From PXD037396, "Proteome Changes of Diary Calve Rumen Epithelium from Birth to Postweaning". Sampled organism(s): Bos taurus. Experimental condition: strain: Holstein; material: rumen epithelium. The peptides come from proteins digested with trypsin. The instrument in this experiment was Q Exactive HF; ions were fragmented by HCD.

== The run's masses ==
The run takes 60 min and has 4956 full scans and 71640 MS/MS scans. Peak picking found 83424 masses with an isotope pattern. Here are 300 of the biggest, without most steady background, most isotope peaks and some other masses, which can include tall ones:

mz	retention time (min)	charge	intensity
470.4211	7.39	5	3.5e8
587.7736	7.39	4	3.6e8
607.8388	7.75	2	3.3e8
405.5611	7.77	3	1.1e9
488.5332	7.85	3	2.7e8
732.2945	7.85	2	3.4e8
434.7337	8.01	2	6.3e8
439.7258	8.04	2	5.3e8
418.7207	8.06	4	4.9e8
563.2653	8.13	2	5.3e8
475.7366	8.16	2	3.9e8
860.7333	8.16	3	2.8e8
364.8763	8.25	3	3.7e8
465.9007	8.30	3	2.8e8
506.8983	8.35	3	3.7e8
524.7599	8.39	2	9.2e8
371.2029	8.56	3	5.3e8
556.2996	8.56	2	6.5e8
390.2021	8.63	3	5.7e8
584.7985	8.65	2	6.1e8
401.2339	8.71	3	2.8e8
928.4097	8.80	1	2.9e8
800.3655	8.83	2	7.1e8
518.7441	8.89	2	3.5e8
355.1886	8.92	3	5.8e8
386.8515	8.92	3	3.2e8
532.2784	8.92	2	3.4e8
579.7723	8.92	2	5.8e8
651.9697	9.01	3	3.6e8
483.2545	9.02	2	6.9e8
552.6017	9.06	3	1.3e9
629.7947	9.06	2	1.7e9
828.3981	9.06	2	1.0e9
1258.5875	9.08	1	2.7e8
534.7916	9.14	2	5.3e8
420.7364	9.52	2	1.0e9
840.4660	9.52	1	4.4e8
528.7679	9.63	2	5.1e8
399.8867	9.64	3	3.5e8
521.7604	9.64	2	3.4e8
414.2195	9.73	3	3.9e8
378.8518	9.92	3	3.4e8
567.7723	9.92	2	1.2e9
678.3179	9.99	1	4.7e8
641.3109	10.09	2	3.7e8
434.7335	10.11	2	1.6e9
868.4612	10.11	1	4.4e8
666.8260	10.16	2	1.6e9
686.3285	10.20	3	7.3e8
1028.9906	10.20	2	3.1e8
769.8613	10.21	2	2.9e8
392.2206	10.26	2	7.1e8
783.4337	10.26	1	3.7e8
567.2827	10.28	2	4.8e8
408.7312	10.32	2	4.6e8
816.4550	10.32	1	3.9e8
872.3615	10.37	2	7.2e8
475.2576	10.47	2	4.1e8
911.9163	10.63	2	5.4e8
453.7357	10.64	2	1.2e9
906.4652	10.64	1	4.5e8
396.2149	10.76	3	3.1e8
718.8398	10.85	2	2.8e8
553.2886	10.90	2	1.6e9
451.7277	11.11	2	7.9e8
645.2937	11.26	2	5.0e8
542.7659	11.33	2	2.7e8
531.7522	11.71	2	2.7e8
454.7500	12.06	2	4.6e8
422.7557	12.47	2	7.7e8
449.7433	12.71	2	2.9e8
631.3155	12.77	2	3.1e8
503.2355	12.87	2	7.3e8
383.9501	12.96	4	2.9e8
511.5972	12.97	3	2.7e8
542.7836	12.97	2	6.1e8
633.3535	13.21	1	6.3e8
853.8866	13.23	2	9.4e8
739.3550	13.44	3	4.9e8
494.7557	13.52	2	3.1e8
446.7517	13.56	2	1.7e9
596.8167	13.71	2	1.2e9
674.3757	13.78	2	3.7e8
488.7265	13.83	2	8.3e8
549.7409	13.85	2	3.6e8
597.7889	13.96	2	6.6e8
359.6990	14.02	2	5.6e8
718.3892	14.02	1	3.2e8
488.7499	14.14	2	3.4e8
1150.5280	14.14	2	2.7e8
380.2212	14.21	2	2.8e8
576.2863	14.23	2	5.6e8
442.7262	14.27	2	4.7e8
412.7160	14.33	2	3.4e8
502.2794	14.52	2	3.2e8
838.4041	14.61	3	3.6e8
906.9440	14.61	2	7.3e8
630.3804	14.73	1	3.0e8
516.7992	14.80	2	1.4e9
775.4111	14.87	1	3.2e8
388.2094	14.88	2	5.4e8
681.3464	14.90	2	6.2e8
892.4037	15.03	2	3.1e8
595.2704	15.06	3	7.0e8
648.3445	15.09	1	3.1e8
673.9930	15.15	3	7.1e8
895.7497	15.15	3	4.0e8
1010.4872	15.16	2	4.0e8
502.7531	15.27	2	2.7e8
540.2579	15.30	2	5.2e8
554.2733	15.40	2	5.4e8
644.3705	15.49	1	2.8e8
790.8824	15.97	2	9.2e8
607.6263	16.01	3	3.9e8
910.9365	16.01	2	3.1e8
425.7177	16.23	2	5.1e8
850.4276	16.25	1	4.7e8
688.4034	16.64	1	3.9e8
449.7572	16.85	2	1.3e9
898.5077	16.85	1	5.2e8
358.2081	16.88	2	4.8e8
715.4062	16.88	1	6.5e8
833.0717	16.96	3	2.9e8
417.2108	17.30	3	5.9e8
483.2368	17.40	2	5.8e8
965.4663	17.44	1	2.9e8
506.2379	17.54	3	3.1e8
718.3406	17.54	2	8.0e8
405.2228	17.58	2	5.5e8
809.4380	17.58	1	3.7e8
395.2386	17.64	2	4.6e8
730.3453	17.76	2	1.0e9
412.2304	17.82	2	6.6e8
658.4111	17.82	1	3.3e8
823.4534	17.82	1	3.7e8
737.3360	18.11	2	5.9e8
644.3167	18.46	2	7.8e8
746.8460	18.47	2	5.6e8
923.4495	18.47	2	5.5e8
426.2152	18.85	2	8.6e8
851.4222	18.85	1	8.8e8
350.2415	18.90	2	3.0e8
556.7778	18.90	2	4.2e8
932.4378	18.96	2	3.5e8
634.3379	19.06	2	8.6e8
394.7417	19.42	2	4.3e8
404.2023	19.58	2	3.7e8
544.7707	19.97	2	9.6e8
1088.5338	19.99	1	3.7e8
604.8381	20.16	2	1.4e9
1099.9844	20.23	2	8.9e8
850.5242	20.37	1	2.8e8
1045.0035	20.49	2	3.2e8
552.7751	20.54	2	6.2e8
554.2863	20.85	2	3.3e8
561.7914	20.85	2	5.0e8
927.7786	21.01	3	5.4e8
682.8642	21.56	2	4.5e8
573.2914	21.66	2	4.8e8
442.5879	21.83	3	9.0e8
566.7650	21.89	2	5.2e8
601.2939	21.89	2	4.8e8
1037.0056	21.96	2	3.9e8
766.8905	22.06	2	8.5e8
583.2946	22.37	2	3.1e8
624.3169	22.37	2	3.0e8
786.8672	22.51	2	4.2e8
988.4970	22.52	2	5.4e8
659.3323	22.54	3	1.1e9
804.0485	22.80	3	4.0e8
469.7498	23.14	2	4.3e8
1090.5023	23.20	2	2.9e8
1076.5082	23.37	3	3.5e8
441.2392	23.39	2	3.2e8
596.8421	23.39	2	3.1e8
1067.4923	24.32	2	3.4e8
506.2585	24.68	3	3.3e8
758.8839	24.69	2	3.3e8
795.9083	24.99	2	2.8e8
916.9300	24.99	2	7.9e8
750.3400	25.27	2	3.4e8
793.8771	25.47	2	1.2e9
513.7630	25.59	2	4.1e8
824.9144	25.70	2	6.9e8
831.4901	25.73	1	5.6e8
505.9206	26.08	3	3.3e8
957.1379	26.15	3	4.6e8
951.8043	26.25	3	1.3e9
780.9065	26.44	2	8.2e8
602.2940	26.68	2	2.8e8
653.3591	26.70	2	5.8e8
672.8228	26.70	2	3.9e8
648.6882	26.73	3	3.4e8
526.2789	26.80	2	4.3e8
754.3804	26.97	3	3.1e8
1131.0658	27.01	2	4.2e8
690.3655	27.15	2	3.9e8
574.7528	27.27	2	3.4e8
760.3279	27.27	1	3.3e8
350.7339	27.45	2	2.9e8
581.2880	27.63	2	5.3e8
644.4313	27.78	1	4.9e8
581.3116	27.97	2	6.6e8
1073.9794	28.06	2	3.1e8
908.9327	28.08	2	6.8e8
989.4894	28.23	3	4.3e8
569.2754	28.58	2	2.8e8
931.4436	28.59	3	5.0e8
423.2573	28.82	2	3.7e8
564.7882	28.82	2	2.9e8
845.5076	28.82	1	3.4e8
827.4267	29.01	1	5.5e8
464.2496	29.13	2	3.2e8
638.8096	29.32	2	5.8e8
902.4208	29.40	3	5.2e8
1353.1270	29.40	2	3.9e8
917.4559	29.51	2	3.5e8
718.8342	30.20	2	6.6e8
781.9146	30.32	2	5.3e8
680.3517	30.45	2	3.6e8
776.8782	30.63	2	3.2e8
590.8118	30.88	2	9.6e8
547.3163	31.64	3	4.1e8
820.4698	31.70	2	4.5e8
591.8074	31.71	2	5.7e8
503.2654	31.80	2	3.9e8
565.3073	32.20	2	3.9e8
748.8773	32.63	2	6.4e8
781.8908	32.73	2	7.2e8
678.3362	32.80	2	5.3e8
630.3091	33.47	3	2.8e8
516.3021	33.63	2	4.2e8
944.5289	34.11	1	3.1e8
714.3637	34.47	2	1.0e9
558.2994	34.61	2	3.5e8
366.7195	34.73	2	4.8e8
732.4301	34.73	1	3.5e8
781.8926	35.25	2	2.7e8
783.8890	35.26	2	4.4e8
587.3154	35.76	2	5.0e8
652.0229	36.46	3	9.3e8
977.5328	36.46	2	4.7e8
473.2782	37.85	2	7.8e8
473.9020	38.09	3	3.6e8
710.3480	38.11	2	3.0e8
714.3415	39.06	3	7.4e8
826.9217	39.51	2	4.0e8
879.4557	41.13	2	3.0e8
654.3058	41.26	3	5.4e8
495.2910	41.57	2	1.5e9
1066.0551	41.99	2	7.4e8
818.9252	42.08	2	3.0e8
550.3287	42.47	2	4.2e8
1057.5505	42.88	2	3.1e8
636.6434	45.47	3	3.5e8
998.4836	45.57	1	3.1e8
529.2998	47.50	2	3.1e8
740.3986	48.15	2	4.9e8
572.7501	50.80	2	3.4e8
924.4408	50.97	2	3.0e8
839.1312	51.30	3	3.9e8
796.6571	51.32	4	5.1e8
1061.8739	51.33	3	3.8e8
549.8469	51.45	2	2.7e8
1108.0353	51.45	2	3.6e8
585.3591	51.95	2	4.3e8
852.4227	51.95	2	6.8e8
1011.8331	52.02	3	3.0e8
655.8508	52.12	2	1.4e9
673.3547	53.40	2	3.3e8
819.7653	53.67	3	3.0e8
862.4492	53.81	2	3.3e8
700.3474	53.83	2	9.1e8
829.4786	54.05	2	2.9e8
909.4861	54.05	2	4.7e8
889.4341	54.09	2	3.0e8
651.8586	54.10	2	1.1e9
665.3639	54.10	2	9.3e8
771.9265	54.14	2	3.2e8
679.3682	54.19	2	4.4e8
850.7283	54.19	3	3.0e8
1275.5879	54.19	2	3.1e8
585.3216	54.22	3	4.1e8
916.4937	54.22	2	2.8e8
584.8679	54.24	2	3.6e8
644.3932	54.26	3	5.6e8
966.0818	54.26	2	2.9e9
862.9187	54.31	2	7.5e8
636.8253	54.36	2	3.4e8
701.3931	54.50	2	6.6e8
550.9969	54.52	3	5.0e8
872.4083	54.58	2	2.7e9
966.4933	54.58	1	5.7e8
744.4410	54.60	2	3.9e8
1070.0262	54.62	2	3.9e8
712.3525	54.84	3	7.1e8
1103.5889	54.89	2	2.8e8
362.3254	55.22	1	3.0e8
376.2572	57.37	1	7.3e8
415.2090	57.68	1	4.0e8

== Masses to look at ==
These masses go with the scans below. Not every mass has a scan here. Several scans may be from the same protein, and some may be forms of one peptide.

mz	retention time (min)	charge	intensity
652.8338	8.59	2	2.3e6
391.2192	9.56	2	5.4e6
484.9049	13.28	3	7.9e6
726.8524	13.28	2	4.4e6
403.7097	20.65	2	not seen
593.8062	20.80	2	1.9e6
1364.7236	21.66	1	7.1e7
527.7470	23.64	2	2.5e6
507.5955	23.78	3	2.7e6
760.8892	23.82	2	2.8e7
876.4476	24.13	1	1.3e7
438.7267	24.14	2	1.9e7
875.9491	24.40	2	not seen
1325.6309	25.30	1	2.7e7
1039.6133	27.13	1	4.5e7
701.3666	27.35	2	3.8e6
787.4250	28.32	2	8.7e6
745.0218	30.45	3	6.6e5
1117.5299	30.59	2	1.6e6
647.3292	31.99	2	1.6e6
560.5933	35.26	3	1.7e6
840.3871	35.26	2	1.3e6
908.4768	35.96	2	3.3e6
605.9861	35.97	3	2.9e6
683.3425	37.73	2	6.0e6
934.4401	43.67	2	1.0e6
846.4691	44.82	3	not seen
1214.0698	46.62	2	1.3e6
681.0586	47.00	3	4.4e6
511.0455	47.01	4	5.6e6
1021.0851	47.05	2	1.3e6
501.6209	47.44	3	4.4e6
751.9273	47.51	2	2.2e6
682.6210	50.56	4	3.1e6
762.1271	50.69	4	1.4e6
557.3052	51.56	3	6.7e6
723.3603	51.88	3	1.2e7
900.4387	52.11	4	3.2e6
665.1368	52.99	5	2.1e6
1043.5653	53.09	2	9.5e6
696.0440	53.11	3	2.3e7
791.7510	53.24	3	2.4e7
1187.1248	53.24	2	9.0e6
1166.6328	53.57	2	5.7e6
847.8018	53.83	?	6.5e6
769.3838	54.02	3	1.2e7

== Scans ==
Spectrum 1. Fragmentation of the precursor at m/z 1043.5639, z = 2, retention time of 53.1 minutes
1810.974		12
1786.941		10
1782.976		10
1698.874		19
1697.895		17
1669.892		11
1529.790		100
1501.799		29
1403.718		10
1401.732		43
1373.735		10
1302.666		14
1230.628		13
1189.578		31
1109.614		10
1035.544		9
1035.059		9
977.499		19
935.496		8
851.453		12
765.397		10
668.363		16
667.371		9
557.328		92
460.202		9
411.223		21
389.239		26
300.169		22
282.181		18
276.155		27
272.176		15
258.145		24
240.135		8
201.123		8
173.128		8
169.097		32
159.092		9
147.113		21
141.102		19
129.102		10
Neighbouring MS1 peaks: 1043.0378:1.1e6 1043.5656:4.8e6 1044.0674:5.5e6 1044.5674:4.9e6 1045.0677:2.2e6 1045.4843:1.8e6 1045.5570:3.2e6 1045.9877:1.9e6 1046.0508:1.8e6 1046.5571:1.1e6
Top candidate: LWC[Carbamidomethyl]TFLRPDLVQPALEK (confidence 99%)
From: a variant or close relative of NADP-dependent oxidoreductase domain-containing protein (LOC538060, A0ABI0NIP5)
Matched peaks:
y1 147.11
y2 276.16
y3 389.24
y5 557.33
y10 1109.61
y15 1786.94
b2 300.17
b3 460.20
b7 977.50
b9 1189.58
b10 1302.67
b11 1401.73
b12 1529.79
b12(2+) 765.40
b14 1697.90
b15 1810.97
y1-H2O 129.10
y2-H2O 258.15
y6-H2O 667.37
y6-NH3 668.36
a2 272.18
a11 1373.74
a12 1501.80
a14 1669.89
a15 1782.98
precursor-NH3(2+) 1035.06
int(PA-CO) 141.10
int(PA) 169.10
int(PAL) 282.18
int(PALE) 411.22
immonium W 159.09

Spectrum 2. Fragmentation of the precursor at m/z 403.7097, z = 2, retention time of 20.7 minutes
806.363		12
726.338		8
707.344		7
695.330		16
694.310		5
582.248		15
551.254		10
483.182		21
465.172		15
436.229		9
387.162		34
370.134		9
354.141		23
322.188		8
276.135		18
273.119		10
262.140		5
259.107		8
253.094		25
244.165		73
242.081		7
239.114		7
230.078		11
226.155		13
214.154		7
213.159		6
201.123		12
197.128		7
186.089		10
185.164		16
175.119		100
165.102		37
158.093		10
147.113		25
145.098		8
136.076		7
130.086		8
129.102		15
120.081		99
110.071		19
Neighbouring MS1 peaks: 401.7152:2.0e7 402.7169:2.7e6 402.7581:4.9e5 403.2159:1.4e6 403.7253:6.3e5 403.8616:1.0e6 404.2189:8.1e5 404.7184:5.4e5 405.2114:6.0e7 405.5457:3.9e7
Top candidate: no peptide assigned

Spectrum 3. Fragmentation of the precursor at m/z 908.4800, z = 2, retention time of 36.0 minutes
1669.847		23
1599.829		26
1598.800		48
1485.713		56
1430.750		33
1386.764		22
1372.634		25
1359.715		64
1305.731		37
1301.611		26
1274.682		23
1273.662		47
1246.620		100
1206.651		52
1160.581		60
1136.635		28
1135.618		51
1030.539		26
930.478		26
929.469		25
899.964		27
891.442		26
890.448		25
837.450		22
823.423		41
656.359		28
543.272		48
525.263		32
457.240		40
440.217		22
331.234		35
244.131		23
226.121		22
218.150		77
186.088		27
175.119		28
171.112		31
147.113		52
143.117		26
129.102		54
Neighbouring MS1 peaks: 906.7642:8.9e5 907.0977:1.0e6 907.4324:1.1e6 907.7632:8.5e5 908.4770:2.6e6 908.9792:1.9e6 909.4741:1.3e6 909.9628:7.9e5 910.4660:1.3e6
Top candidate: GITNALSEEDRDALLAK (confidence 99%)
From: Bifunctional glutamate/proline--tRNA ligase (EPRS1, A0AAA9TMZ2)
Matched peaks:
y1 147.11
y2 218.15
y3 331.23
y11 1246.62
y12 1359.72
y13 1430.75
y15(2+) 823.42
b2 171.11
b5 457.24
b12 1301.61
b13 1372.63
b14 1485.71
b15 1598.80
b16 1669.85
y1-H2O 129.10
b5-NH3 440.22
a2 143.12
precursor-NH3(2+) 899.96
int(NA) 186.09

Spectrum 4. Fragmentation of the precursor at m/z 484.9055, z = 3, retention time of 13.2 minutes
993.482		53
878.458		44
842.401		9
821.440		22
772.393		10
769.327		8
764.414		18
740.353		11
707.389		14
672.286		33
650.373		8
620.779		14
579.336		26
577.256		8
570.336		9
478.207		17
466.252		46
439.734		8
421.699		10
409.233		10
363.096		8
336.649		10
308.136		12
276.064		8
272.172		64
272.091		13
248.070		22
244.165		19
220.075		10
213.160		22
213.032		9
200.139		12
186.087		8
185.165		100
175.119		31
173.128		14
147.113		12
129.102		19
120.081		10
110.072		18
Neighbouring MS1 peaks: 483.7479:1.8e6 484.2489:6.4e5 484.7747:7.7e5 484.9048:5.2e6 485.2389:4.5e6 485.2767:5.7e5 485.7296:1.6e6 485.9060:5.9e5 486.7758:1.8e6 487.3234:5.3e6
Top candidate: VISC[Carbamidomethyl]DGGGGALGHPR (confidence 99%)
From: NADH dehydrogenase [ubiquinone] iron-sulfur protein 6, mitochondrial (NDUFS6, P23934)
Matched peaks:
y1 175.12
y2 272.17
y3 409.23
y4 466.25
y5 579.34
y6 650.37
y7 707.39
y8 764.41
y9 821.44
y10 878.46
y10(2+) 439.73
y11 993.48
y12(2+) 577.26
y13(2+) 620.78
b2 213.16
a2 185.17
int(GGA) 186.09
int(SC[Carbamidomethyl]-CO) 220.08
int(SC[Carbamidomethyl]) 248.07
int(C[Carbamidomethyl]D) 276.06
int(SC[Carbamidomethyl]D) 363.10
immonium H 110.07

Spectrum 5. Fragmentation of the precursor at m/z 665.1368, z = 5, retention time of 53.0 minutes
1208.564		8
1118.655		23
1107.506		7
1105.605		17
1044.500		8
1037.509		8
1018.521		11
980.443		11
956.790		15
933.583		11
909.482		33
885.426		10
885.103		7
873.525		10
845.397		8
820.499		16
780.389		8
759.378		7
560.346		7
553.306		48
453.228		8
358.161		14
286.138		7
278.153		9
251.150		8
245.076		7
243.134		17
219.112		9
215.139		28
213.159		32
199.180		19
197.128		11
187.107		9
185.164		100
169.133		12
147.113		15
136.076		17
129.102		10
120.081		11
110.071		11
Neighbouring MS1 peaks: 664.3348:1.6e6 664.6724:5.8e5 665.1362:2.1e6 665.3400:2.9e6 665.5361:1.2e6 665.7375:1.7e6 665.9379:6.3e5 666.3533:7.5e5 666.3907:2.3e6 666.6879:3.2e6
Top candidate: VILEDVAMLHIKPDQFTYTSDHFETIMK (confidence 90%)
From: Bifunctional glutamate/proline--tRNA ligase (EPRS1, A0AAA9TMZ2)
Matched peaks:
y1 147.11
y2 278.15
y7(2+) 453.23
y9 1107.51
y10 1208.56
y16(2+) 980.44
y17(2+) 1044.50
y22(3+) 885.10
b2 213.16
y1-H2O 129.10
a2 185.16
int(DVA) 286.14
int(LED) 358.16
immonium H 110.07
immonium F 120.08
immonium Y 136.08

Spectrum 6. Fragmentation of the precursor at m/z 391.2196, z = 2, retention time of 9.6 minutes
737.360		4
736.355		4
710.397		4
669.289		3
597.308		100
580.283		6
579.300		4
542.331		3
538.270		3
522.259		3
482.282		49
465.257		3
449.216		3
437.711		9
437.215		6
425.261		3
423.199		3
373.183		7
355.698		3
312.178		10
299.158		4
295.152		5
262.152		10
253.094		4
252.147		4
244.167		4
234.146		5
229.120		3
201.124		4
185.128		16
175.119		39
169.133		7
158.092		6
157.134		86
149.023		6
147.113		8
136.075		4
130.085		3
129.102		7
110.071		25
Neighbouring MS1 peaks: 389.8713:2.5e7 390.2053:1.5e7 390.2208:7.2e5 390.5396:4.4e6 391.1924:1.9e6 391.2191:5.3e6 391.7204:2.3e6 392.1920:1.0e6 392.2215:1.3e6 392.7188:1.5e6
Top candidate: AIDGIHR (confidence 99%)
From: a variant or close relative of NADP-dependent oxidoreductase domain-containing protein (LOC538060, A0ABI0NIP5)
Matched peaks:
y1 175.12
y2 312.18
y3 425.26
y4 482.28
y5 597.31
y5(2+) 299.16
y6 710.40
y6(2+) 355.70
b2 185.13
y1-NH3 158.09
y2-NH3 295.15
y4-NH3 465.26
y5-H2O 579.30
y5-NH3 580.28
a2 157.13
int(ID-CO) 201.12
int(ID) 229.12
int(DGIH) 423.20
immonium H 110.07

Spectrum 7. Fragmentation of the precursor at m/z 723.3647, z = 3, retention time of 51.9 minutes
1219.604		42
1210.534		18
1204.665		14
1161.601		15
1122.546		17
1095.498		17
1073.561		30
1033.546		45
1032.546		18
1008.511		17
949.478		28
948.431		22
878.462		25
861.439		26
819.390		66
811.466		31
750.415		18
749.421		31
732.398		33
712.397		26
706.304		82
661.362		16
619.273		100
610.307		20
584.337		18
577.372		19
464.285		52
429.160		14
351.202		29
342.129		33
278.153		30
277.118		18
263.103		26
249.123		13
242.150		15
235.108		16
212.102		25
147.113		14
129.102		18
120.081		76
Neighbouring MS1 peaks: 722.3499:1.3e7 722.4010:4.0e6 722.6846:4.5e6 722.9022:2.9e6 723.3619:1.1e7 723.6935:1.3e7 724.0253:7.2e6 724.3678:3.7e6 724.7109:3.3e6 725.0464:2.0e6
Top candidate: VKENIQVFDFELSPEDMK (confidence 90%)
From: NADP-dependent oxidoreductase domain-containing protein (LOC538060, A0ABI0NIP5)
Matched peaks:
y1 147.11
y2 278.15
y5 619.27
y6 706.30
y7 819.39
y8 948.43
y9 1095.50
y10 1210.53
b5 584.34
b6 712.40
b7 811.47
b9 1073.56
y1-H2O 129.10
int(FD-CO) 235.11
int(IQ) 242.15
int(FE-CO) 249.12
int(FD) 263.10
int(FE) 277.12
int(PED) 342.13
int(SPED) 429.16
immonium F 120.08

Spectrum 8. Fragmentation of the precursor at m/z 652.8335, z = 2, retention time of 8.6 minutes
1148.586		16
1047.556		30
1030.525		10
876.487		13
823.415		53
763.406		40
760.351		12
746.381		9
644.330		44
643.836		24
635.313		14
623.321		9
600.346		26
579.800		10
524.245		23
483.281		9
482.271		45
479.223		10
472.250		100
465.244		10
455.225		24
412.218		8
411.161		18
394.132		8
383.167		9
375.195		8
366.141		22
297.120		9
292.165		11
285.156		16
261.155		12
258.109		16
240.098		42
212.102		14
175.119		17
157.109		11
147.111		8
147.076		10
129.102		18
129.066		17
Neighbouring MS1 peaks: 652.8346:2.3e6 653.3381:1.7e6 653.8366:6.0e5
Top candidate: EQGNIYKPNNK (confidence 99%)
From: Caveolin-1 (CAV1, P79132)
Matched peaks:
y1 147.11
y2 261.16
y3 375.20
y4 472.25
y5 600.35
y6 763.41
y7 876.49
y9 1047.56
b2 258.11
y1-H2O 129.10
y4-NH3 455.23
y5-NH3(2+) 292.17
y6-NH3 746.38
y9-NH3 1030.53
y10-NH3(2+) 579.80
b2-H2O 240.10
b3-H2O 297.12
b4-H2O 411.16
b5-H2O 524.25
int(PN) 212.10
int(GNI) 285.16

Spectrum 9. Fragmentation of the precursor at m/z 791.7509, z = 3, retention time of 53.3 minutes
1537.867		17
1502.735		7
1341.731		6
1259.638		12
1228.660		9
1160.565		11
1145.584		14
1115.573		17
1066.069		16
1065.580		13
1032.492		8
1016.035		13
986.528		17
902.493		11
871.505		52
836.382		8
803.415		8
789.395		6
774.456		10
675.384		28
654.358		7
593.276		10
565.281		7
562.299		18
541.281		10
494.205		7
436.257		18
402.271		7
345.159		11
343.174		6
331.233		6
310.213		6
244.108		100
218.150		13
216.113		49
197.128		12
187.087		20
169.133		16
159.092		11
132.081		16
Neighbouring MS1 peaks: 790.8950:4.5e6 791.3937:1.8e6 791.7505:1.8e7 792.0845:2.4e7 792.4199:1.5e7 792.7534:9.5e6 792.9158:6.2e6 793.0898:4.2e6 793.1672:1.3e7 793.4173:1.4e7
Top candidate: GWVNQNHPVLLEDPVLC[Carbamidomethyl]AIAK (confidence 99%)
From: a variant or close relative of NADP-dependent oxidoreductase domain-containing protein (LOC538060, A0ABI0NIP5)
Matched peaks:
y2 218.15
y3 331.23
y4 402.27
y5 562.30
y6 675.38
y7 774.46
y8 871.51
y8(2+) 436.26
y9 986.53
y10 1115.57
y11 1228.66
y12 1341.73
y14 1537.87
y18(2+) 1016.04
y19(2+) 1065.58
b2 244.11
b3 343.17
b7 836.38
b9 1032.49
b10 1145.58
b13 1502.74
a2 216.11
int(PV-CO) 169.13
int(PV) 197.13
int(PVL) 310.21
int(LC[Carbamidomethyl]A) 345.16
int(PVLC[Carbamidomethyl]A) 541.28
immonium W 159.09

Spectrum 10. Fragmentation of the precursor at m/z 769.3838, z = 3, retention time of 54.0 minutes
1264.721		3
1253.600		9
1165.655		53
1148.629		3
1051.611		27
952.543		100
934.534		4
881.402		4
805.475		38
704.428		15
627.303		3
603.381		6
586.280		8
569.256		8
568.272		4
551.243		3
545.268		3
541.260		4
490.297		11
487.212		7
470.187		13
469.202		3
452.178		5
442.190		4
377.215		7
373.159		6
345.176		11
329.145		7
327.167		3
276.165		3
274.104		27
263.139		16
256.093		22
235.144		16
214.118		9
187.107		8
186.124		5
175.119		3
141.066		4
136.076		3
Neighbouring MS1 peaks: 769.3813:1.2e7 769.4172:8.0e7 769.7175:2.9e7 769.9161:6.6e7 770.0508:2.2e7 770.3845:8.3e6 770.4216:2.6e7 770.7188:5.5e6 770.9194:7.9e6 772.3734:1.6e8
Top candidate: VYVPTGFAAFPC[Carbamidomethyl]ELMHLPEK (confidence 60%)
From: Epoxide hydrolase 1 (EPHX1, A0A3Q1M9R4), if the peptide is right
Matched peaks:
y3(2+) 187.11
y10 1253.60
y10(2+) 627.30
b2 263.14
a2 235.14
immonium Y 136.08

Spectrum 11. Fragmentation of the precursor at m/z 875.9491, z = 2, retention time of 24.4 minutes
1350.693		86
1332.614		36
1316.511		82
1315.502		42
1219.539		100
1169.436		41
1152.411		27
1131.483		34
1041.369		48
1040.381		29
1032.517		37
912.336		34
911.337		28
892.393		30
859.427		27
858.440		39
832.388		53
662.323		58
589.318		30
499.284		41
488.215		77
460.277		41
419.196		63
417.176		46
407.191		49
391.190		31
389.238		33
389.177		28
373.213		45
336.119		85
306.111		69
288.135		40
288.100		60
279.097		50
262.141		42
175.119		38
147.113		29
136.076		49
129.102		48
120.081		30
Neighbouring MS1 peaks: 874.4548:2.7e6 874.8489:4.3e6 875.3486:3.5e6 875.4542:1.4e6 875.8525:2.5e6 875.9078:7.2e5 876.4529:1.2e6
Top candidate: TWEALEKC[Carbamidomethyl]KDAGLTK picked at isotope +1 (confidence 70%)
From: NADP-dependent oxidoreductase domain-containing protein (LOC538060, A0ABI0NIP5), if the peptide is right
Matched peaks:
y1 147.11
b2 288.14
b3 417.18
b4 488.22
b7 858.44
b11 1332.61
y1-H2O 129.10
a3 389.18

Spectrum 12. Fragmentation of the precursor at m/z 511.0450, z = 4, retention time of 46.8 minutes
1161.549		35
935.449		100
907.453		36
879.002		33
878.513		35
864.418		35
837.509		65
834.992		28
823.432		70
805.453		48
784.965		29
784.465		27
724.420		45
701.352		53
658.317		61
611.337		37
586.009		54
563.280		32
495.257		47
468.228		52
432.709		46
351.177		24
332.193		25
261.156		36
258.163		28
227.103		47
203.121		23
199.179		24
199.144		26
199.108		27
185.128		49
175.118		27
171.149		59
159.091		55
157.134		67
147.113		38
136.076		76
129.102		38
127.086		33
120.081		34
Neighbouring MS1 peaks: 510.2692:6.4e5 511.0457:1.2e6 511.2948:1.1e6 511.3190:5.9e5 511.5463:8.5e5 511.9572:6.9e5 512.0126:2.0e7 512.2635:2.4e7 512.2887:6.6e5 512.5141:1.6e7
Top candidate: VWSTFLRPELVRPALEK (confidence 90%)
From: a variant or close relative of NADP-dependent oxidoreductase domain-containing protein (LOC538060, A0ABI0NIP5)
Matched peaks:
y1 147.11
y13(2+) 784.47
y14(2+) 834.99
y15(2+) 878.51
y15(3+) 586.01
y1-H2O 129.10
a2 258.16
immonium F 120.08
immonium W 159.09
y13(2+) isotope 784.97

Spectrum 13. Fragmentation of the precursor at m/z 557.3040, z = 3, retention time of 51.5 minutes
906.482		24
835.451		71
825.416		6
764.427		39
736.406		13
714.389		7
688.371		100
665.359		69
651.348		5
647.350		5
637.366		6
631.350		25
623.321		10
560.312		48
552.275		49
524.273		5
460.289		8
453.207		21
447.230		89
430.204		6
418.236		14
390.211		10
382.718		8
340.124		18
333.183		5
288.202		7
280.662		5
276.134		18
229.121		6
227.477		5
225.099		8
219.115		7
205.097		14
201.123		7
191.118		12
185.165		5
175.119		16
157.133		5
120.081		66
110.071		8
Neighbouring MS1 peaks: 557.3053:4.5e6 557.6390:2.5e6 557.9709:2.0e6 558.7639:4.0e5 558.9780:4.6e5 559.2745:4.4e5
Top candidate: SHDIVLVAFGALGSQR (confidence 99%)
From: NADP-dependent oxidoreductase domain-containing protein (LOC538060, A0ABI0NIP5)
Matched peaks:
y1 175.12
y3 390.21
y4 447.23
y5 560.31
y5(2+) 280.66
y6 631.35
y7 688.37
y9 906.48
b2 225.10
b3 340.12
b4 453.21
b5 552.28
b6 665.36
b6(2+) 333.18
b7 764.43
b7(2+) 382.72
b8(2+) 418.24
y4-NH3 430.20
b6-H2O 647.35
a6 637.37
precursor(2+) 835.45
int(FG) 205.10
int(AFG) 276.13
immonium H 110.07
immonium F 120.08

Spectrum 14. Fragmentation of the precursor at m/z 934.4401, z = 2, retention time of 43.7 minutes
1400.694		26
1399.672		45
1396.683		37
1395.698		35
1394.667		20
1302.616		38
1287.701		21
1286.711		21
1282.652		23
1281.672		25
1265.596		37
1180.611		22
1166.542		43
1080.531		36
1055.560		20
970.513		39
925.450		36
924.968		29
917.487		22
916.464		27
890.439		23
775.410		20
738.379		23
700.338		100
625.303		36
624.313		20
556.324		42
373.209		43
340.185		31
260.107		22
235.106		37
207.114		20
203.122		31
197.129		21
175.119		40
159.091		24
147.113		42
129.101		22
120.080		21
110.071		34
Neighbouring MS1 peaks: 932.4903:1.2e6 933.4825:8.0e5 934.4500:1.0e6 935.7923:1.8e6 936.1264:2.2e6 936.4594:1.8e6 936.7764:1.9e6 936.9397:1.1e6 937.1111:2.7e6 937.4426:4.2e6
Top candidate: SFFSPPEGYYHPLGGGR (confidence 90%)
From: Protein argonaute-1 (AGO1, A0AAA9T6L5)
Matched peaks:
y1 175.12
y6 556.32
y12 1302.62
y13 1399.67
y13(2+) 700.34
b2 235.11
a2 207.11
precursor-H2O(2+) 925.45
immonium H 110.07
immonium F 120.08

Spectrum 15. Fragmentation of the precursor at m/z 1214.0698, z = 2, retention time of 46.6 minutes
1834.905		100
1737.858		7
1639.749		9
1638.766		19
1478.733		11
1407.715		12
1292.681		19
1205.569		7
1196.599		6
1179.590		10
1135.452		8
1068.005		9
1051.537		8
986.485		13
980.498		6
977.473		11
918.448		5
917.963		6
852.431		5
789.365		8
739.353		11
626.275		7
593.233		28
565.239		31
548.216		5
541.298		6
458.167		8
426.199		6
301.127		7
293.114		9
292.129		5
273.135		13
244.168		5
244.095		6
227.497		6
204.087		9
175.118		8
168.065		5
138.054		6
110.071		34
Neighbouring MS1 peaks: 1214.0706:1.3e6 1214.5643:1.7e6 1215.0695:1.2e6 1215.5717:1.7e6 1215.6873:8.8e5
Top candidate: YEYHPVC[Carbamidomethyl]ADLQAQILQC[Carbamidomethyl]YR (confidence 99%)
From: MICOS complex subunit MIC19 (CHCHD3, Q5E9D3)
Matched peaks:
y1 175.12
y4 626.28
y5 739.35
y6 852.43
y7 980.50
y8 1051.54
y9 1179.59
y10 1292.68
y11 1407.72
y12 1478.73
y13 1638.77
y14 1737.86
y15 1834.91
y15(2+) 917.96
y16(2+) 986.49
y17(2+) 1068.01
b2 293.11
b4 593.23
b6 789.37
b9 1135.45
y16-H2O(2+) 977.47
a4 565.24
precursor-NH3(2+) 1205.57
int(YH-CO) 273.14
int(YH) 301.13
immonium H 110.07

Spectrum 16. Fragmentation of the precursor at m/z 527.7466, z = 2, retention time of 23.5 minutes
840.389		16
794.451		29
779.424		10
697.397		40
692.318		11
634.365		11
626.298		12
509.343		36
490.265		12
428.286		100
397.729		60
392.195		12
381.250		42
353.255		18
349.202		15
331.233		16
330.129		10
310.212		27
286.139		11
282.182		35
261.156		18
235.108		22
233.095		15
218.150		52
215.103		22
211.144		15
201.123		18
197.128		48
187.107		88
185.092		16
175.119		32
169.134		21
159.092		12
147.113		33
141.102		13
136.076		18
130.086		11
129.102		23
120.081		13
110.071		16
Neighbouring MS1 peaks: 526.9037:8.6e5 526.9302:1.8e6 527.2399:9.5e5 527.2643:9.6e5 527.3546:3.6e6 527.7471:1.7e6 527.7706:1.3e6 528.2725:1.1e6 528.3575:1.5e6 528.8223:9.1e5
Top candidate: DVDVAYMNK (confidence 99%)
From: Keratin, type II cytoskeletal 7 (KRT7, Q29S21) (or a close relative)
Matched peaks:
y1 147.11
y2 261.16
y3 392.20
y5 626.30
y7 840.39
b2 215.10
b3 330.13
y1-H2O 129.10
y1-NH3 130.09
a2 187.11
int(DVA) 286.14
immonium Y 136.08

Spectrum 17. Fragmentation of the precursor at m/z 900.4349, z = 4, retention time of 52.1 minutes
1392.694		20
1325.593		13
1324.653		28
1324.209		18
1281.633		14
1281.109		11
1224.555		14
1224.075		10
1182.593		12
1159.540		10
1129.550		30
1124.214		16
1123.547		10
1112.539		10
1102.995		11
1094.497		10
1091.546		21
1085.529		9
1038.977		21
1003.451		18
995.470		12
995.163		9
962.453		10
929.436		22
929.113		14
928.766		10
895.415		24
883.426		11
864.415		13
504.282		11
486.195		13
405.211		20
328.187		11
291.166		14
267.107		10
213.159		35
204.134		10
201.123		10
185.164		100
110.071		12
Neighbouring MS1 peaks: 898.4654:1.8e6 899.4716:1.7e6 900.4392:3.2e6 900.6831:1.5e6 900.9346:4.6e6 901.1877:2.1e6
Top candidate: VLDGMTVVHSIELQATDGHDRPFTDC[Carbamidomethyl]SIVNSGK (confidence 90%)
From: Peptidyl-prolyl cis-trans isomerase C (PPIC, Q08E11)
Matched peaks:
y2 204.13
y3 291.17
y4 405.21
y5 504.28
y8 864.42
y16(2+) 895.42
y18(2+) 1003.45
y19(2+) 1038.98
y20(2+) 1103.00
y21(2+) 1159.54
y22(2+) 1224.08
y25(3+) 928.77
y31(3+) 1129.55
b2 213.16
b3 328.19
b12 1281.63
y20-NH3(2+) 1094.50
a2 185.16
int(TV) 201.12
immonium H 110.07

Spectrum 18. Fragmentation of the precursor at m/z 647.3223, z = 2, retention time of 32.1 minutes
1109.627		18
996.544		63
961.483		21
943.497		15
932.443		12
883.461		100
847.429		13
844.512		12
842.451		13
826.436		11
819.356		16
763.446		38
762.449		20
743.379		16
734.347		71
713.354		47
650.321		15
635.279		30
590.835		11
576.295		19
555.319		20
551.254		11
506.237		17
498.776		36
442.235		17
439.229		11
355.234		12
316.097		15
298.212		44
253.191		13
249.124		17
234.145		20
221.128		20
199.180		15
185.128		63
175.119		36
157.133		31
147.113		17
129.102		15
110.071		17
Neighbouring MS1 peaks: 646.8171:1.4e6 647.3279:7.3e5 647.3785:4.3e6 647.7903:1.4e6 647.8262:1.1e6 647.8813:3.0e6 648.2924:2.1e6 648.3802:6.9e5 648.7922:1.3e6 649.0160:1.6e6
Top candidate: TFLLYSC[Carbamidomethyl]PHR (confidence 90%)
From: IgG receptor FcRn large subunit p51 (FCGRT, F6R592)
Matched peaks:
y1 175.12
y6 819.36
y7 932.44
b2 249.12
b9-H2O(2+) 551.25
a2 221.13
immonium H 110.07
Likely interfering peptide: EGM[Oxidation]NIVEAMER/2 at m/z 647.79, with y4 506.24, y5 635.28, y6 734.35, y7 847.43, y8 961.48

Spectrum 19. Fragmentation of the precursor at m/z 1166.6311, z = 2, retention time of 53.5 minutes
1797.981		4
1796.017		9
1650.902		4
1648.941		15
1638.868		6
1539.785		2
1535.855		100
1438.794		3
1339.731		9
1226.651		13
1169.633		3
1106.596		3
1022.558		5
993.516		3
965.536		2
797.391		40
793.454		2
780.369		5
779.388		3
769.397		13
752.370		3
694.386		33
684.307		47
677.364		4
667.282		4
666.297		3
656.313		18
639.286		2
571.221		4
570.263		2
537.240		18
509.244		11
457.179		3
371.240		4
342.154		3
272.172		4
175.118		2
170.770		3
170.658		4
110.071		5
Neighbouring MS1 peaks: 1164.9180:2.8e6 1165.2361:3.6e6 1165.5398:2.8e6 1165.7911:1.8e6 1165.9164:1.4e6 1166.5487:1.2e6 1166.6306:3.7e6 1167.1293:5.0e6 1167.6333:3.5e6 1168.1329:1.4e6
Top candidate: LNDGHFIPVLGFGTAVPPEVPR (confidence 99%)
From: a variant or close relative of NADP-dependent oxidoreductase domain-containing protein (LOC538060, A0ABI0NIP5)
Matched peaks:
y1 175.12
y2 272.17
y3 371.24
y6 694.39
y7 793.45
y9 965.54
y10 1022.56
y11 1169.63
y12 1226.65
y13 1339.73
y14 1438.79
y15 1535.86
y16 1648.94
y17 1796.02
b5 537.24
b6 684.31
b7 797.39
b9 993.52
b10 1106.60
b15 1539.79
b16 1638.87
y6-NH3 677.36
b6-H2O 666.30
b6-NH3 667.28
b7-H2O 779.39
b7-NH3 780.37
a5 509.24
a6 656.31
a7 769.40
int(GHF) 342.15
int(DGHF) 457.18
immonium H 110.07

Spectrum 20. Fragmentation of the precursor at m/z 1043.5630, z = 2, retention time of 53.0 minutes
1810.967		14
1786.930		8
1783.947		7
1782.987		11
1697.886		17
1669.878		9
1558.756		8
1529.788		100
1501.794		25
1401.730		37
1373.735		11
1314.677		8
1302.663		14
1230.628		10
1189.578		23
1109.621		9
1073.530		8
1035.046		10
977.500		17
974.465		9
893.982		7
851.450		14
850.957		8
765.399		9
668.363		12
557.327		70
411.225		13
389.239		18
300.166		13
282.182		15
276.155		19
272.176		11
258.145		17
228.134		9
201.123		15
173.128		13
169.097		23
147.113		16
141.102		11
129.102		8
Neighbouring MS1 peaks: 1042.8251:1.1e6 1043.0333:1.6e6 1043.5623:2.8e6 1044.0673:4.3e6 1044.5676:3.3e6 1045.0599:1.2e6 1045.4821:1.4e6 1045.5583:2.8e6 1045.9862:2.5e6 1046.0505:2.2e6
Same precursor as scan 1 and at about the same time. Recurring here: scan 1's b12(2+), b14, b15, y1, y2, y3, y5 and y10.
Top candidate: LWC[Carbamidomethyl]TFLRPDLVQPALEK (confidence 99%)
From: a variant or close relative of NADP-dependent oxidoreductase domain-containing protein (LOC538060, A0ABI0NIP5)
Matched peaks:
y1 147.11
y2 276.16
y3 389.24
y5 557.33
y10 1109.62
y15(2+) 893.98
b2 300.17
b7 977.50
b9 1189.58
b10 1302.66
b11 1401.73
b12 1529.79
b12(2+) 765.40
b14 1697.89
b15 1810.97
y1-H2O 129.10
y2-H2O 258.15
y6-NH3 668.36
a2 272.18
a11 1373.74
a12 1501.79
a14 1669.88
precursor-NH3(2+) 1035.05
int(PA-CO) 141.10
int(PA) 169.10
int(VQ) 228.13
int(PAL) 282.18
int(PALE) 411.23
Likely interfering peptide: SIVNLDEGALVQVQNWDGK/2 at m/z 1043.03, with b2 201.12, y8 974.47, y9 1073.53, y12 1314.68, y14 1558.76

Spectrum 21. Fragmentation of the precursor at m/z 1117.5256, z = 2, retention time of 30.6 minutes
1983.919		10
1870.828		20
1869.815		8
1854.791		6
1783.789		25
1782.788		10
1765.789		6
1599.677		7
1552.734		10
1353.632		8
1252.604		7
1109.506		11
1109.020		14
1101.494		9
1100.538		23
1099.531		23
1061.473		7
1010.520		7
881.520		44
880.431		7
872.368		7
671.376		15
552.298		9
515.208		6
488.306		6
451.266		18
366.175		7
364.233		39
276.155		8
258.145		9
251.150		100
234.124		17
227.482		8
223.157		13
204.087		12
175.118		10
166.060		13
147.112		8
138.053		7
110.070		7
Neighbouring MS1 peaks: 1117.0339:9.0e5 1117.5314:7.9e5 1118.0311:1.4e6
Top candidate: LHISPSNMTNQNTNEYLEK picked at isotope +1 (confidence 30%); LHISPSNMTNQNTN[Deamidated]EYLEK (confidence 15%); LHISPSNMTNQN[Deamidated]TNEYLEK (confidence 10%); LHISPSNMTN[Deamidated]QNTNEYLEK (confidence 10%)
From: Histone deacetylase 1 (HDAC1, Q32PJ8), if the peptide is right
Matched peaks, assuming the first:
y1 147.11
y2 276.16
y4 552.30
y10 1252.60
y11 1353.63
y15 1782.79
y16 1869.82
b2 251.15
b3 364.23
b4 451.27
b8 880.43
b14 1552.73
y2-H2O 258.15
y15-NH3 1765.79
a2 223.16
immonium H 110.07
y15 isotope 1783.79
y16 isotope 1870.83

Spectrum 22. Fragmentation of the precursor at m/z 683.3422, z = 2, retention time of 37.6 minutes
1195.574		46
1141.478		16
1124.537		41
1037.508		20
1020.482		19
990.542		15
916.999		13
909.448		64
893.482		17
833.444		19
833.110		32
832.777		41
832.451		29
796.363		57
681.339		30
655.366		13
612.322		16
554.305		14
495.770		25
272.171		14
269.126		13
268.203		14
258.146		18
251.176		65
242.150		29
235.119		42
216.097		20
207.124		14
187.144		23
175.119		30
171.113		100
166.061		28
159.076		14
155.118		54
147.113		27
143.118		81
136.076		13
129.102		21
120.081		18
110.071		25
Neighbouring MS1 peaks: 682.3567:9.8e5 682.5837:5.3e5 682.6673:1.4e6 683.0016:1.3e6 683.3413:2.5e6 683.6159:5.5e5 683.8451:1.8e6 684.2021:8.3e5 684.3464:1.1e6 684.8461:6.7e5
Top candidate: AVASQLDC[Carbamidomethyl]NFLK (confidence 99%)
From: 26S proteasome regulatory subunit 10B (PSMC6, Q2KIW6)
Matched peaks:
y1 147.11
y5 681.34
y6 796.36
y7 909.45
y8 1037.51
y9 1124.54
y10 1195.57
b2 171.11
b3 242.15
y1-H2O 129.10
y8-NH3 1020.48
a2 143.12
int(AS) 159.08
int(SQ) 216.10
int(VAS) 258.15
immonium F 120.08

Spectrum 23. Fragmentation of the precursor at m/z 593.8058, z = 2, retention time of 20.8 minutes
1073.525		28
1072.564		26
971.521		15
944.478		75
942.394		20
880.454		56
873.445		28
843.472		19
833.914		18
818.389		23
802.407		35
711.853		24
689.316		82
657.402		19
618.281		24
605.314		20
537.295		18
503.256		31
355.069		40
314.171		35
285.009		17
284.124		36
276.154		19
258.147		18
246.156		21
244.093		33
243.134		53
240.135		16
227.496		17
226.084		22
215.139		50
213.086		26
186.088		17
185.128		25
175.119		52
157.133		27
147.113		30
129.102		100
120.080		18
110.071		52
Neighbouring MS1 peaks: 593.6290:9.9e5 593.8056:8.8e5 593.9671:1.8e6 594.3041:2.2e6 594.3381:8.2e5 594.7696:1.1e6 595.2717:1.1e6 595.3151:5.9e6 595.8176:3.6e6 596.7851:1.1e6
Top candidate: LEAAIADAEQR (confidence 99%)
From: Keratin, type II cytoskeletal 7 (KRT7, Q29S21) (or a close relative)
Matched peaks:
y1 175.12
y4 503.26
y5 618.28
y6 689.32
y7 802.41
y8 873.45
y9 944.48
y10 1073.53
b2 243.13
b3 314.17
a2 215.14

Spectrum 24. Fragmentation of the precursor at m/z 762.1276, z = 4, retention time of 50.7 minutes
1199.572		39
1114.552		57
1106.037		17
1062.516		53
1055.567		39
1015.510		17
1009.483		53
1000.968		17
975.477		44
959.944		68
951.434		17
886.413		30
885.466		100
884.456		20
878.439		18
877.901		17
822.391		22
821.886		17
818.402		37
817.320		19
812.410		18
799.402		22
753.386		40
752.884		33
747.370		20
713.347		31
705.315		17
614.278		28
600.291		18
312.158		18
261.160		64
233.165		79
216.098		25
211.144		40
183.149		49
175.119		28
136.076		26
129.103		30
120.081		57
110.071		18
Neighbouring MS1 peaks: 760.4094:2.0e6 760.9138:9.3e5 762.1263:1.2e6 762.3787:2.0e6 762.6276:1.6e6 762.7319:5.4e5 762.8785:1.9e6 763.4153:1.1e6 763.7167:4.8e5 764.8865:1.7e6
Top candidate: IFVGDSQAPIVFENTDLHSYVVMNHGR (confidence 75%)
Matched peaks:
y1 175.12
y5 614.28
y6 713.35
y7 812.41
y8 975.48
y9 1062.52
y10 1199.57
y10(2+) 600.29
y14(2+) 821.89
y15(2+) 886.41
y16(2+) 959.94
y17(2+) 1009.48
y19(2+) 1114.55
b2 261.16
b7 747.37
b8 818.40
y15-NH3(2+) 877.90
y16-NH3(2+) 951.43
y17-NH3(2+) 1000.97
y19-NH3(2+) 1106.04
a2 233.17
int(PI-CO) 183.15
int(PI) 211.14
int(SQ) 216.10
immonium H 110.07
immonium F 120.08
immonium Y 136.08
y14(2+) isotope 822.39

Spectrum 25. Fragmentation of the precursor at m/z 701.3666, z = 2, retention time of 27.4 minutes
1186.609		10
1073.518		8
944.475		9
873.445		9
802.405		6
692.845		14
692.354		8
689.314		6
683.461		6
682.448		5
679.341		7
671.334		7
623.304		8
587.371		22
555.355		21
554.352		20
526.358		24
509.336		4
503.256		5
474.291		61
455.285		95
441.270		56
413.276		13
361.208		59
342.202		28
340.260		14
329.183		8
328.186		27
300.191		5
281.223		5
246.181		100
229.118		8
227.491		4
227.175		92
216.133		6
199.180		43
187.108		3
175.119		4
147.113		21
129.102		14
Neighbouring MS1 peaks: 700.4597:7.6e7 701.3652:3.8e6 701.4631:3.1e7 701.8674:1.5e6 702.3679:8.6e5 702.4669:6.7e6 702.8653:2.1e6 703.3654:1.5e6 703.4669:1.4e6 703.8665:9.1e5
Against scan 23, the neutral mass is about 215.12 Da heavier. The peaks in common include scan 23's y1, y4, y6, y7, y8, y9 and y10.
Top candidate: SKLEAAIADAEQR (confidence 85%)
From: Keratin, type II cytoskeletal 7 (KRT7, Q29S21) (or a close relative)
Matched peaks:
y1 175.12
y4 503.26
y6 689.31
y7 802.41
y8 873.45
y9 944.48
y10 1073.52
y11 1186.61
b2 216.13
precursor-H2O(2+) 692.35

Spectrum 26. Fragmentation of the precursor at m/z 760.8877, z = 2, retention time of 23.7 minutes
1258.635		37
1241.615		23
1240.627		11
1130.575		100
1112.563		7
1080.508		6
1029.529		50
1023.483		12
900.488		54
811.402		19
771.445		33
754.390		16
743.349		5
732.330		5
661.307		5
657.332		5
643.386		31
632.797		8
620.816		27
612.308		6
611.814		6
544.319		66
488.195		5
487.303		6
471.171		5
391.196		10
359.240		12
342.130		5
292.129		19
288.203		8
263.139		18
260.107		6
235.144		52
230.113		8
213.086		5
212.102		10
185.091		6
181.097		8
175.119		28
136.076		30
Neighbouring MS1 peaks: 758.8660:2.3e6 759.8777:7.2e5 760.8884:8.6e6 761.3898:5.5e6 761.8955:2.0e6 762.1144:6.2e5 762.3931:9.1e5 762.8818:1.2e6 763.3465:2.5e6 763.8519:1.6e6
Top candidate: VYQTEEQVGQAIR (confidence 99%)
From: a variant or close relative of NADP-dependent oxidoreductase domain-containing protein (LOC538060, A0ABI0NIP5)
Matched peaks:
y1 175.12
y2 288.20
y3 359.24
y5 544.32
y6 643.39
y7 771.45
y8 900.49
y9 1029.53
y10 1130.58
y11 1258.64
b2 263.14
b3 391.20
y10-H2O 1112.56
y11-H2O 1240.63
y11-NH3 1241.62
y11-H2O(2+) 620.82
a2 235.14
int(QT-H2O) 212.10
int(QT) 230.11
int(YQ) 292.13
int(QTEE) 488.20
immonium Y 136.08

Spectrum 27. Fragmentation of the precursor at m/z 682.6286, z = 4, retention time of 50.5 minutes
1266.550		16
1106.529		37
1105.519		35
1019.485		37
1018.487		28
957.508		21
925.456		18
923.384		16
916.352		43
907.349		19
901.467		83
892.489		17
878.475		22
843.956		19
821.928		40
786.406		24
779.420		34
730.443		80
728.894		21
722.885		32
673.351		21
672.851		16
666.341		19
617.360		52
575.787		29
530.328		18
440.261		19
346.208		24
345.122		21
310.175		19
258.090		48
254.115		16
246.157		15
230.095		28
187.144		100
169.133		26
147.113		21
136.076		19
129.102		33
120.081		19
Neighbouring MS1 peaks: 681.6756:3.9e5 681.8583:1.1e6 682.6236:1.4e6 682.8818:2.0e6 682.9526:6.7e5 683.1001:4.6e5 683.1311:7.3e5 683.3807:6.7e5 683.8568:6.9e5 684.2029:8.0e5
Top candidate: VKEWVNQNHPVLLEDPVLSAIAQK (confidence 90%)
From: a variant or close relative of NADP-dependent oxidoreductase domain-containing protein (LOC538060, A0ABI0NIP5)
Matched peaks:
y1 147.11
y3 346.21
y5 530.33
y6 617.36
y7 730.44
b11(2+) 666.34
b12(2+) 722.89
b13(2+) 779.42
b14(2+) 843.96
b15(2+) 901.47
y1-H2O 129.10

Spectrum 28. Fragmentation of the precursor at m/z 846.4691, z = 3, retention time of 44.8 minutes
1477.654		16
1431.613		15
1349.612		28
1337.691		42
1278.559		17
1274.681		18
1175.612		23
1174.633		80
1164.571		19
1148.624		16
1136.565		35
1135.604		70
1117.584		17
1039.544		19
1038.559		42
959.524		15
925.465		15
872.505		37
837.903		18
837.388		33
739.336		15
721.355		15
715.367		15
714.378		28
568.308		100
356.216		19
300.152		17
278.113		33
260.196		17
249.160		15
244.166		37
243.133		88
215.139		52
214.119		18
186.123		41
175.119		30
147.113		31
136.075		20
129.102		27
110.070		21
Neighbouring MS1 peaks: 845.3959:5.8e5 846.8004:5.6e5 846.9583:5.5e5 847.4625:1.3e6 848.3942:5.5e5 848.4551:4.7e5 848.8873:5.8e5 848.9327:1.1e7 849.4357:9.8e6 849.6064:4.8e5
Top candidate: IEGLDIHFIHVKPPNLPSGQTPK (confidence 90%)
From: Epoxide hydrolase 1 (EPHX1, A0A3Q1M9R4)
Matched peaks:
y1 147.11
y2 244.17
y7 714.38
y11 1135.60
y11(2+) 568.31
b2 243.13
b3 300.15
b8 925.47
b9 1038.56
b10 1175.61
b11 1274.68
y1-H2O 129.10
y11-H2O 1117.58
a2 215.14
immonium H 110.07

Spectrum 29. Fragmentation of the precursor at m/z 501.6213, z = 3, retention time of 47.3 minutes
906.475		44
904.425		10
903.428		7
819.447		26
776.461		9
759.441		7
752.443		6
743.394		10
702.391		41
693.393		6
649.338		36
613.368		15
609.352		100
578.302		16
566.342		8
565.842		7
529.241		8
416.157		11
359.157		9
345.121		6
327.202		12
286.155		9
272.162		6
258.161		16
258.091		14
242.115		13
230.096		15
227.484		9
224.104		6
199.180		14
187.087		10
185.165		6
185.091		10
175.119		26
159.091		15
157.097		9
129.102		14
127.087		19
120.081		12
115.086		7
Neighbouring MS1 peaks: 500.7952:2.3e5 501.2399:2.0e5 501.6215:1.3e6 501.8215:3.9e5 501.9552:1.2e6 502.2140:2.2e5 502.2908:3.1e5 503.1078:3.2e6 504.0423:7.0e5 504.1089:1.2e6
Top candidate: VWSTFLRPELVR (confidence 90%)
From: a variant or close relative of NADP-dependent oxidoreductase domain-containing protein (LOC538060, A0ABI0NIP5)
Matched peaks:
y1 175.12
y5 613.37
y9(2+) 565.84
y10(2+) 609.35
y11(2+) 702.39
b2 286.16
y6-NH3 752.44
y11-H2O(2+) 693.39
a2 258.16
immonium F 120.08
immonium W 159.09
y9(2+) isotope 566.34

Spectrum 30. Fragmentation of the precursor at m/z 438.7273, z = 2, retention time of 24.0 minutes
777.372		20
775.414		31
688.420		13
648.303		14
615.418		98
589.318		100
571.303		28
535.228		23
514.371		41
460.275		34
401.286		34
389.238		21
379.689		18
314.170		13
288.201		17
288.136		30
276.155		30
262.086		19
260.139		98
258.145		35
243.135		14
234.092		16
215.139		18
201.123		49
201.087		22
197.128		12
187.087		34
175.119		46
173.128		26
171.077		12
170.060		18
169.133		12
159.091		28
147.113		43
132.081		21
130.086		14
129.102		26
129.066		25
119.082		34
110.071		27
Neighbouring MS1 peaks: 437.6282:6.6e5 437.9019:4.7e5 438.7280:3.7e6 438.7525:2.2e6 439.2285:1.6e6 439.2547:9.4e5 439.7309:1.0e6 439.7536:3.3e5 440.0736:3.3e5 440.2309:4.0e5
Top candidate: TWEALEK (confidence 99%)
From: NADP-dependent oxidoreductase domain-containing protein (LOC538060, A0ABI0NIP5)
Matched peaks:
y1 147.11
y2 276.16
y3 389.24
y4 460.28
y5 589.32
b2 288.14
y1-H2O 129.10
y1-NH3 130.09
y2-H2O 258.15
y5-H2O 571.30
y6-NH3(2+) 379.69
a2 260.14
int(EA) 201.09
int(LE-CO) 215.14
int(LE) 243.14
int(EAL) 314.17
immonium W 159.09

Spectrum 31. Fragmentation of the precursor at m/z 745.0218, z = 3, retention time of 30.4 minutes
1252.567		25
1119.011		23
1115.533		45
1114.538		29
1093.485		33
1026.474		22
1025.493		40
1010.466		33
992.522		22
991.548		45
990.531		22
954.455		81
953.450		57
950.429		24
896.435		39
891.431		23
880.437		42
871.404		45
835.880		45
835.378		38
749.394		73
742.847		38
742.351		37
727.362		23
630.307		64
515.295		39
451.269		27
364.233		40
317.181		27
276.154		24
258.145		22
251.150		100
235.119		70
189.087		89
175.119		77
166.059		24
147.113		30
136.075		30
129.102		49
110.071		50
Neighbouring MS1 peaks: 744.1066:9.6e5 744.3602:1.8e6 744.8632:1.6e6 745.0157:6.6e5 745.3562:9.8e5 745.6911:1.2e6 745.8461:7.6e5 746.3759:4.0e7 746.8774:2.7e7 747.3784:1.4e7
Top candidate: LHISPSNMTNQNTNEYLEK (confidence 99%)
From: Histone deacetylase 1 (HDAC1, Q32PJ8)
Matched peaks:
y1 147.11
y2 276.15
y7 896.44
y8 1010.47
y10 1252.57
y12(2+) 742.85
b2 251.15
b3 364.23
b4 451.27
b7 749.39
b8 880.44
y1-H2O 129.10
y2-H2O 258.15
immonium H 110.07
immonium Y 136.08

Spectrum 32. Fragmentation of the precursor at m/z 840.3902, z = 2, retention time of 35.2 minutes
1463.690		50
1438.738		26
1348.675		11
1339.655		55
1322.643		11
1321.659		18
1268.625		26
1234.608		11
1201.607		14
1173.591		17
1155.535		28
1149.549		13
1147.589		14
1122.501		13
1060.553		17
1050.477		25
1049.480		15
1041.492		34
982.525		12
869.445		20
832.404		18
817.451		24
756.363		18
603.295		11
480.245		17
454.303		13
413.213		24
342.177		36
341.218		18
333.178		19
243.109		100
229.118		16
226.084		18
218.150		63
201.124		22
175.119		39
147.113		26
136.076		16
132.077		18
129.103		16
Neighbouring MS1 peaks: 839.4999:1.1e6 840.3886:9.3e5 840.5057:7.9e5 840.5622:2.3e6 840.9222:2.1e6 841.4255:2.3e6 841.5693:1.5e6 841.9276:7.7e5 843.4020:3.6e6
Top candidate: VESTDVSDLMHQYR (confidence 90%)
From: Proteasome subunit beta type-8 (PSMB8, Q3T112)
Matched peaks:
y1 175.12
y4 603.30
y8 1049.48
b2 229.12
a2 201.12
immonium Y 136.08

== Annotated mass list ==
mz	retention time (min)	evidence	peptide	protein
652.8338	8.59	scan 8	EQGNIYKPNNK	CAV1
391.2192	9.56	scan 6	AIDGIHR	a variant or close relative of NADP-dependent oxidoreductase domain-containing protein (A0ABI0NIP5)
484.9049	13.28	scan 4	VISC[Carbamidomethyl]DGGGGALGHPR	NDUFS6
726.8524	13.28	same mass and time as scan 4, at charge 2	VISC[Carbamidomethyl]DGGGGALGHPR	NDUFS6
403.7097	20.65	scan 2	unknown	-
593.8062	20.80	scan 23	LEAAIADAEQR	KRT7 (or a close relative)
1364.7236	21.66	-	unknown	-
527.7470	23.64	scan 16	DVDVAYMNK	KRT7 (or a close relative)
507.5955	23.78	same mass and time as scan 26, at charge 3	VYQTEEQVGQAIR	a variant or close relative of NADP-dependent oxidoreductase domain-containing protein (A0ABI0NIP5)
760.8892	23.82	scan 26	VYQTEEQVGQAIR	a variant or close relative of NADP-dependent oxidoreductase domain-containing protein (A0ABI0NIP5)
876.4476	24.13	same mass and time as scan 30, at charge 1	TWEALEK	NADP-dependent oxidoreductase domain-containing protein (A0ABI0NIP5)
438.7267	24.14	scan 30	TWEALEK	NADP-dependent oxidoreductase domain-containing protein (A0ABI0NIP5)
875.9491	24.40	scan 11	TWEALEKC[Carbamidomethyl]KDAGLTK picked at isotope +1 (uncertain)	NADP-dependent oxidoreductase domain-containing protein (A0ABI0NIP5), if the peptide is right
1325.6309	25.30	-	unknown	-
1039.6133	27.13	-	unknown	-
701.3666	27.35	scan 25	SKLEAAIADAEQR	KRT7 (or a close relative)
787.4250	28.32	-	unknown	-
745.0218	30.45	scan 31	LHISPSNMTNQNTNEYLEK	HDAC1
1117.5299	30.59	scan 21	LHISPSNMTNQNTNEYLEK picked at isotope +1 (only a guess)	HDAC1, if the peptide is right
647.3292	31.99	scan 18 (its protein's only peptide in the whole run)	TFLLYSC[Carbamidomethyl]PHR	FCGRT (rests on one peptide)
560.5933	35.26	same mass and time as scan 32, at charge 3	VESTDVSDLMHQYR	PSMB8
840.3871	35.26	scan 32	VESTDVSDLMHQYR	PSMB8
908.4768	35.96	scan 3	GITNALSEEDRDALLAK	EPRS1
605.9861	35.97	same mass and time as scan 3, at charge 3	GITNALSEEDRDALLAK	EPRS1
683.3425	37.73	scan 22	AVASQLDC[Carbamidomethyl]NFLK	PSMC6
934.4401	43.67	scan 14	SFFSPPEGYYHPLGGGR	AGO1
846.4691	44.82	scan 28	IEGLDIHFIHVKPPNLPSGQTPK	EPHX1
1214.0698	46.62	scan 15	YEYHPVC[Carbamidomethyl]ADLQAQILQC[Carbamidomethyl]YR	CHCHD3
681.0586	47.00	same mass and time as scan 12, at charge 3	VWSTFLRPELVRPALEK	a variant or close relative of NADP-dependent oxidoreductase domain-containing protein (A0ABI0NIP5)
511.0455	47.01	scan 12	VWSTFLRPELVRPALEK	a variant or close relative of NADP-dependent oxidoreductase domain-containing protein (A0ABI0NIP5)
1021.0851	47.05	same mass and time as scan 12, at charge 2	VWSTFLRPELVRPALEK	a variant or close relative of NADP-dependent oxidoreductase domain-containing protein (A0ABI0NIP5)
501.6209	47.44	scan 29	VWSTFLRPELVR	a variant or close relative of NADP-dependent oxidoreductase domain-containing protein (A0ABI0NIP5)
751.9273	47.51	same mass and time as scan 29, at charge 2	VWSTFLRPELVR	a variant or close relative of NADP-dependent oxidoreductase domain-containing protein (A0ABI0NIP5)
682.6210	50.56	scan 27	VKEWVNQNHPVLLEDPVLSAIAQK	a variant or close relative of NADP-dependent oxidoreductase domain-containing protein (A0ABI0NIP5)
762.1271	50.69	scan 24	IFVGDSQAPIVFENTDLHSYVVMNHGR (uncertain)	-
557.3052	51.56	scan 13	SHDIVLVAFGALGSQR	NADP-dependent oxidoreductase domain-containing protein (A0ABI0NIP5)
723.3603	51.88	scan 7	VKENIQVFDFELSPEDMK	NADP-dependent oxidoreductase domain-containing protein (A0ABI0NIP5)
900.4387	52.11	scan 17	VLDGMTVVHSIELQATDGHDRPFTDC[Carbamidomethyl]SIVNSGK	PPIC
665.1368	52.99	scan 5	VILEDVAMLHIKPDQFTYTSDHFETIMK	EPRS1
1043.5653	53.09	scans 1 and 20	LWC[Carbamidomethyl]TFLRPDLVQPALEK	a variant or close relative of NADP-dependent oxidoreductase domain-containing protein (A0ABI0NIP5)
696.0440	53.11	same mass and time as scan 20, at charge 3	LWC[Carbamidomethyl]TFLRPDLVQPALEK	a variant or close relative of NADP-dependent oxidoreductase domain-containing protein (A0ABI0NIP5)
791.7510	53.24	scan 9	GWVNQNHPVLLEDPVLC[Carbamidomethyl]AIAK	a variant or close relative of NADP-dependent oxidoreductase domain-containing protein (A0ABI0NIP5)
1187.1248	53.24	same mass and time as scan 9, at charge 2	GWVNQNHPVLLEDPVLC[Carbamidomethyl]AIAK	a variant or close relative of NADP-dependent oxidoreductase domain-containing protein (A0ABI0NIP5)
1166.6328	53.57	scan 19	LNDGHFIPVLGFGTAVPPEVPR	a variant or close relative of NADP-dependent oxidoreductase domain-containing protein (A0ABI0NIP5)
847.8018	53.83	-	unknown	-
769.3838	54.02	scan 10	VYVPTGFAAFPC[Carbamidomethyl]ELMHLPEK (uncertain)	EPHX1, if the peptide is right

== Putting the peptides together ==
- Scans 1, 6, 7, 9, 12, 13, 19, 20, 26, 27, 29 and 30: 11 peptides of NADP-dependent oxidoreductase domain-containing protein (LOC538060, A0ABI0NIP5) or of its close relatives. Scan 11 may belong here too.
- Scans 3 and 5: 2 peptides of Bifunctional glutamate/proline--tRNA ligase (EPRS1, A0AAA9TMZ2). These scans cover residues 251-278 and 1316-1332 of its 1518 residues.
- Scans 16, 23 and 25: 3 peptides of Keratin, type II cytoskeletal 7 (KRT7, Q29S21). These scans cover residues 201-209 and 331-343 of its 466 residues. 1 of the peptides could also come from a close relative.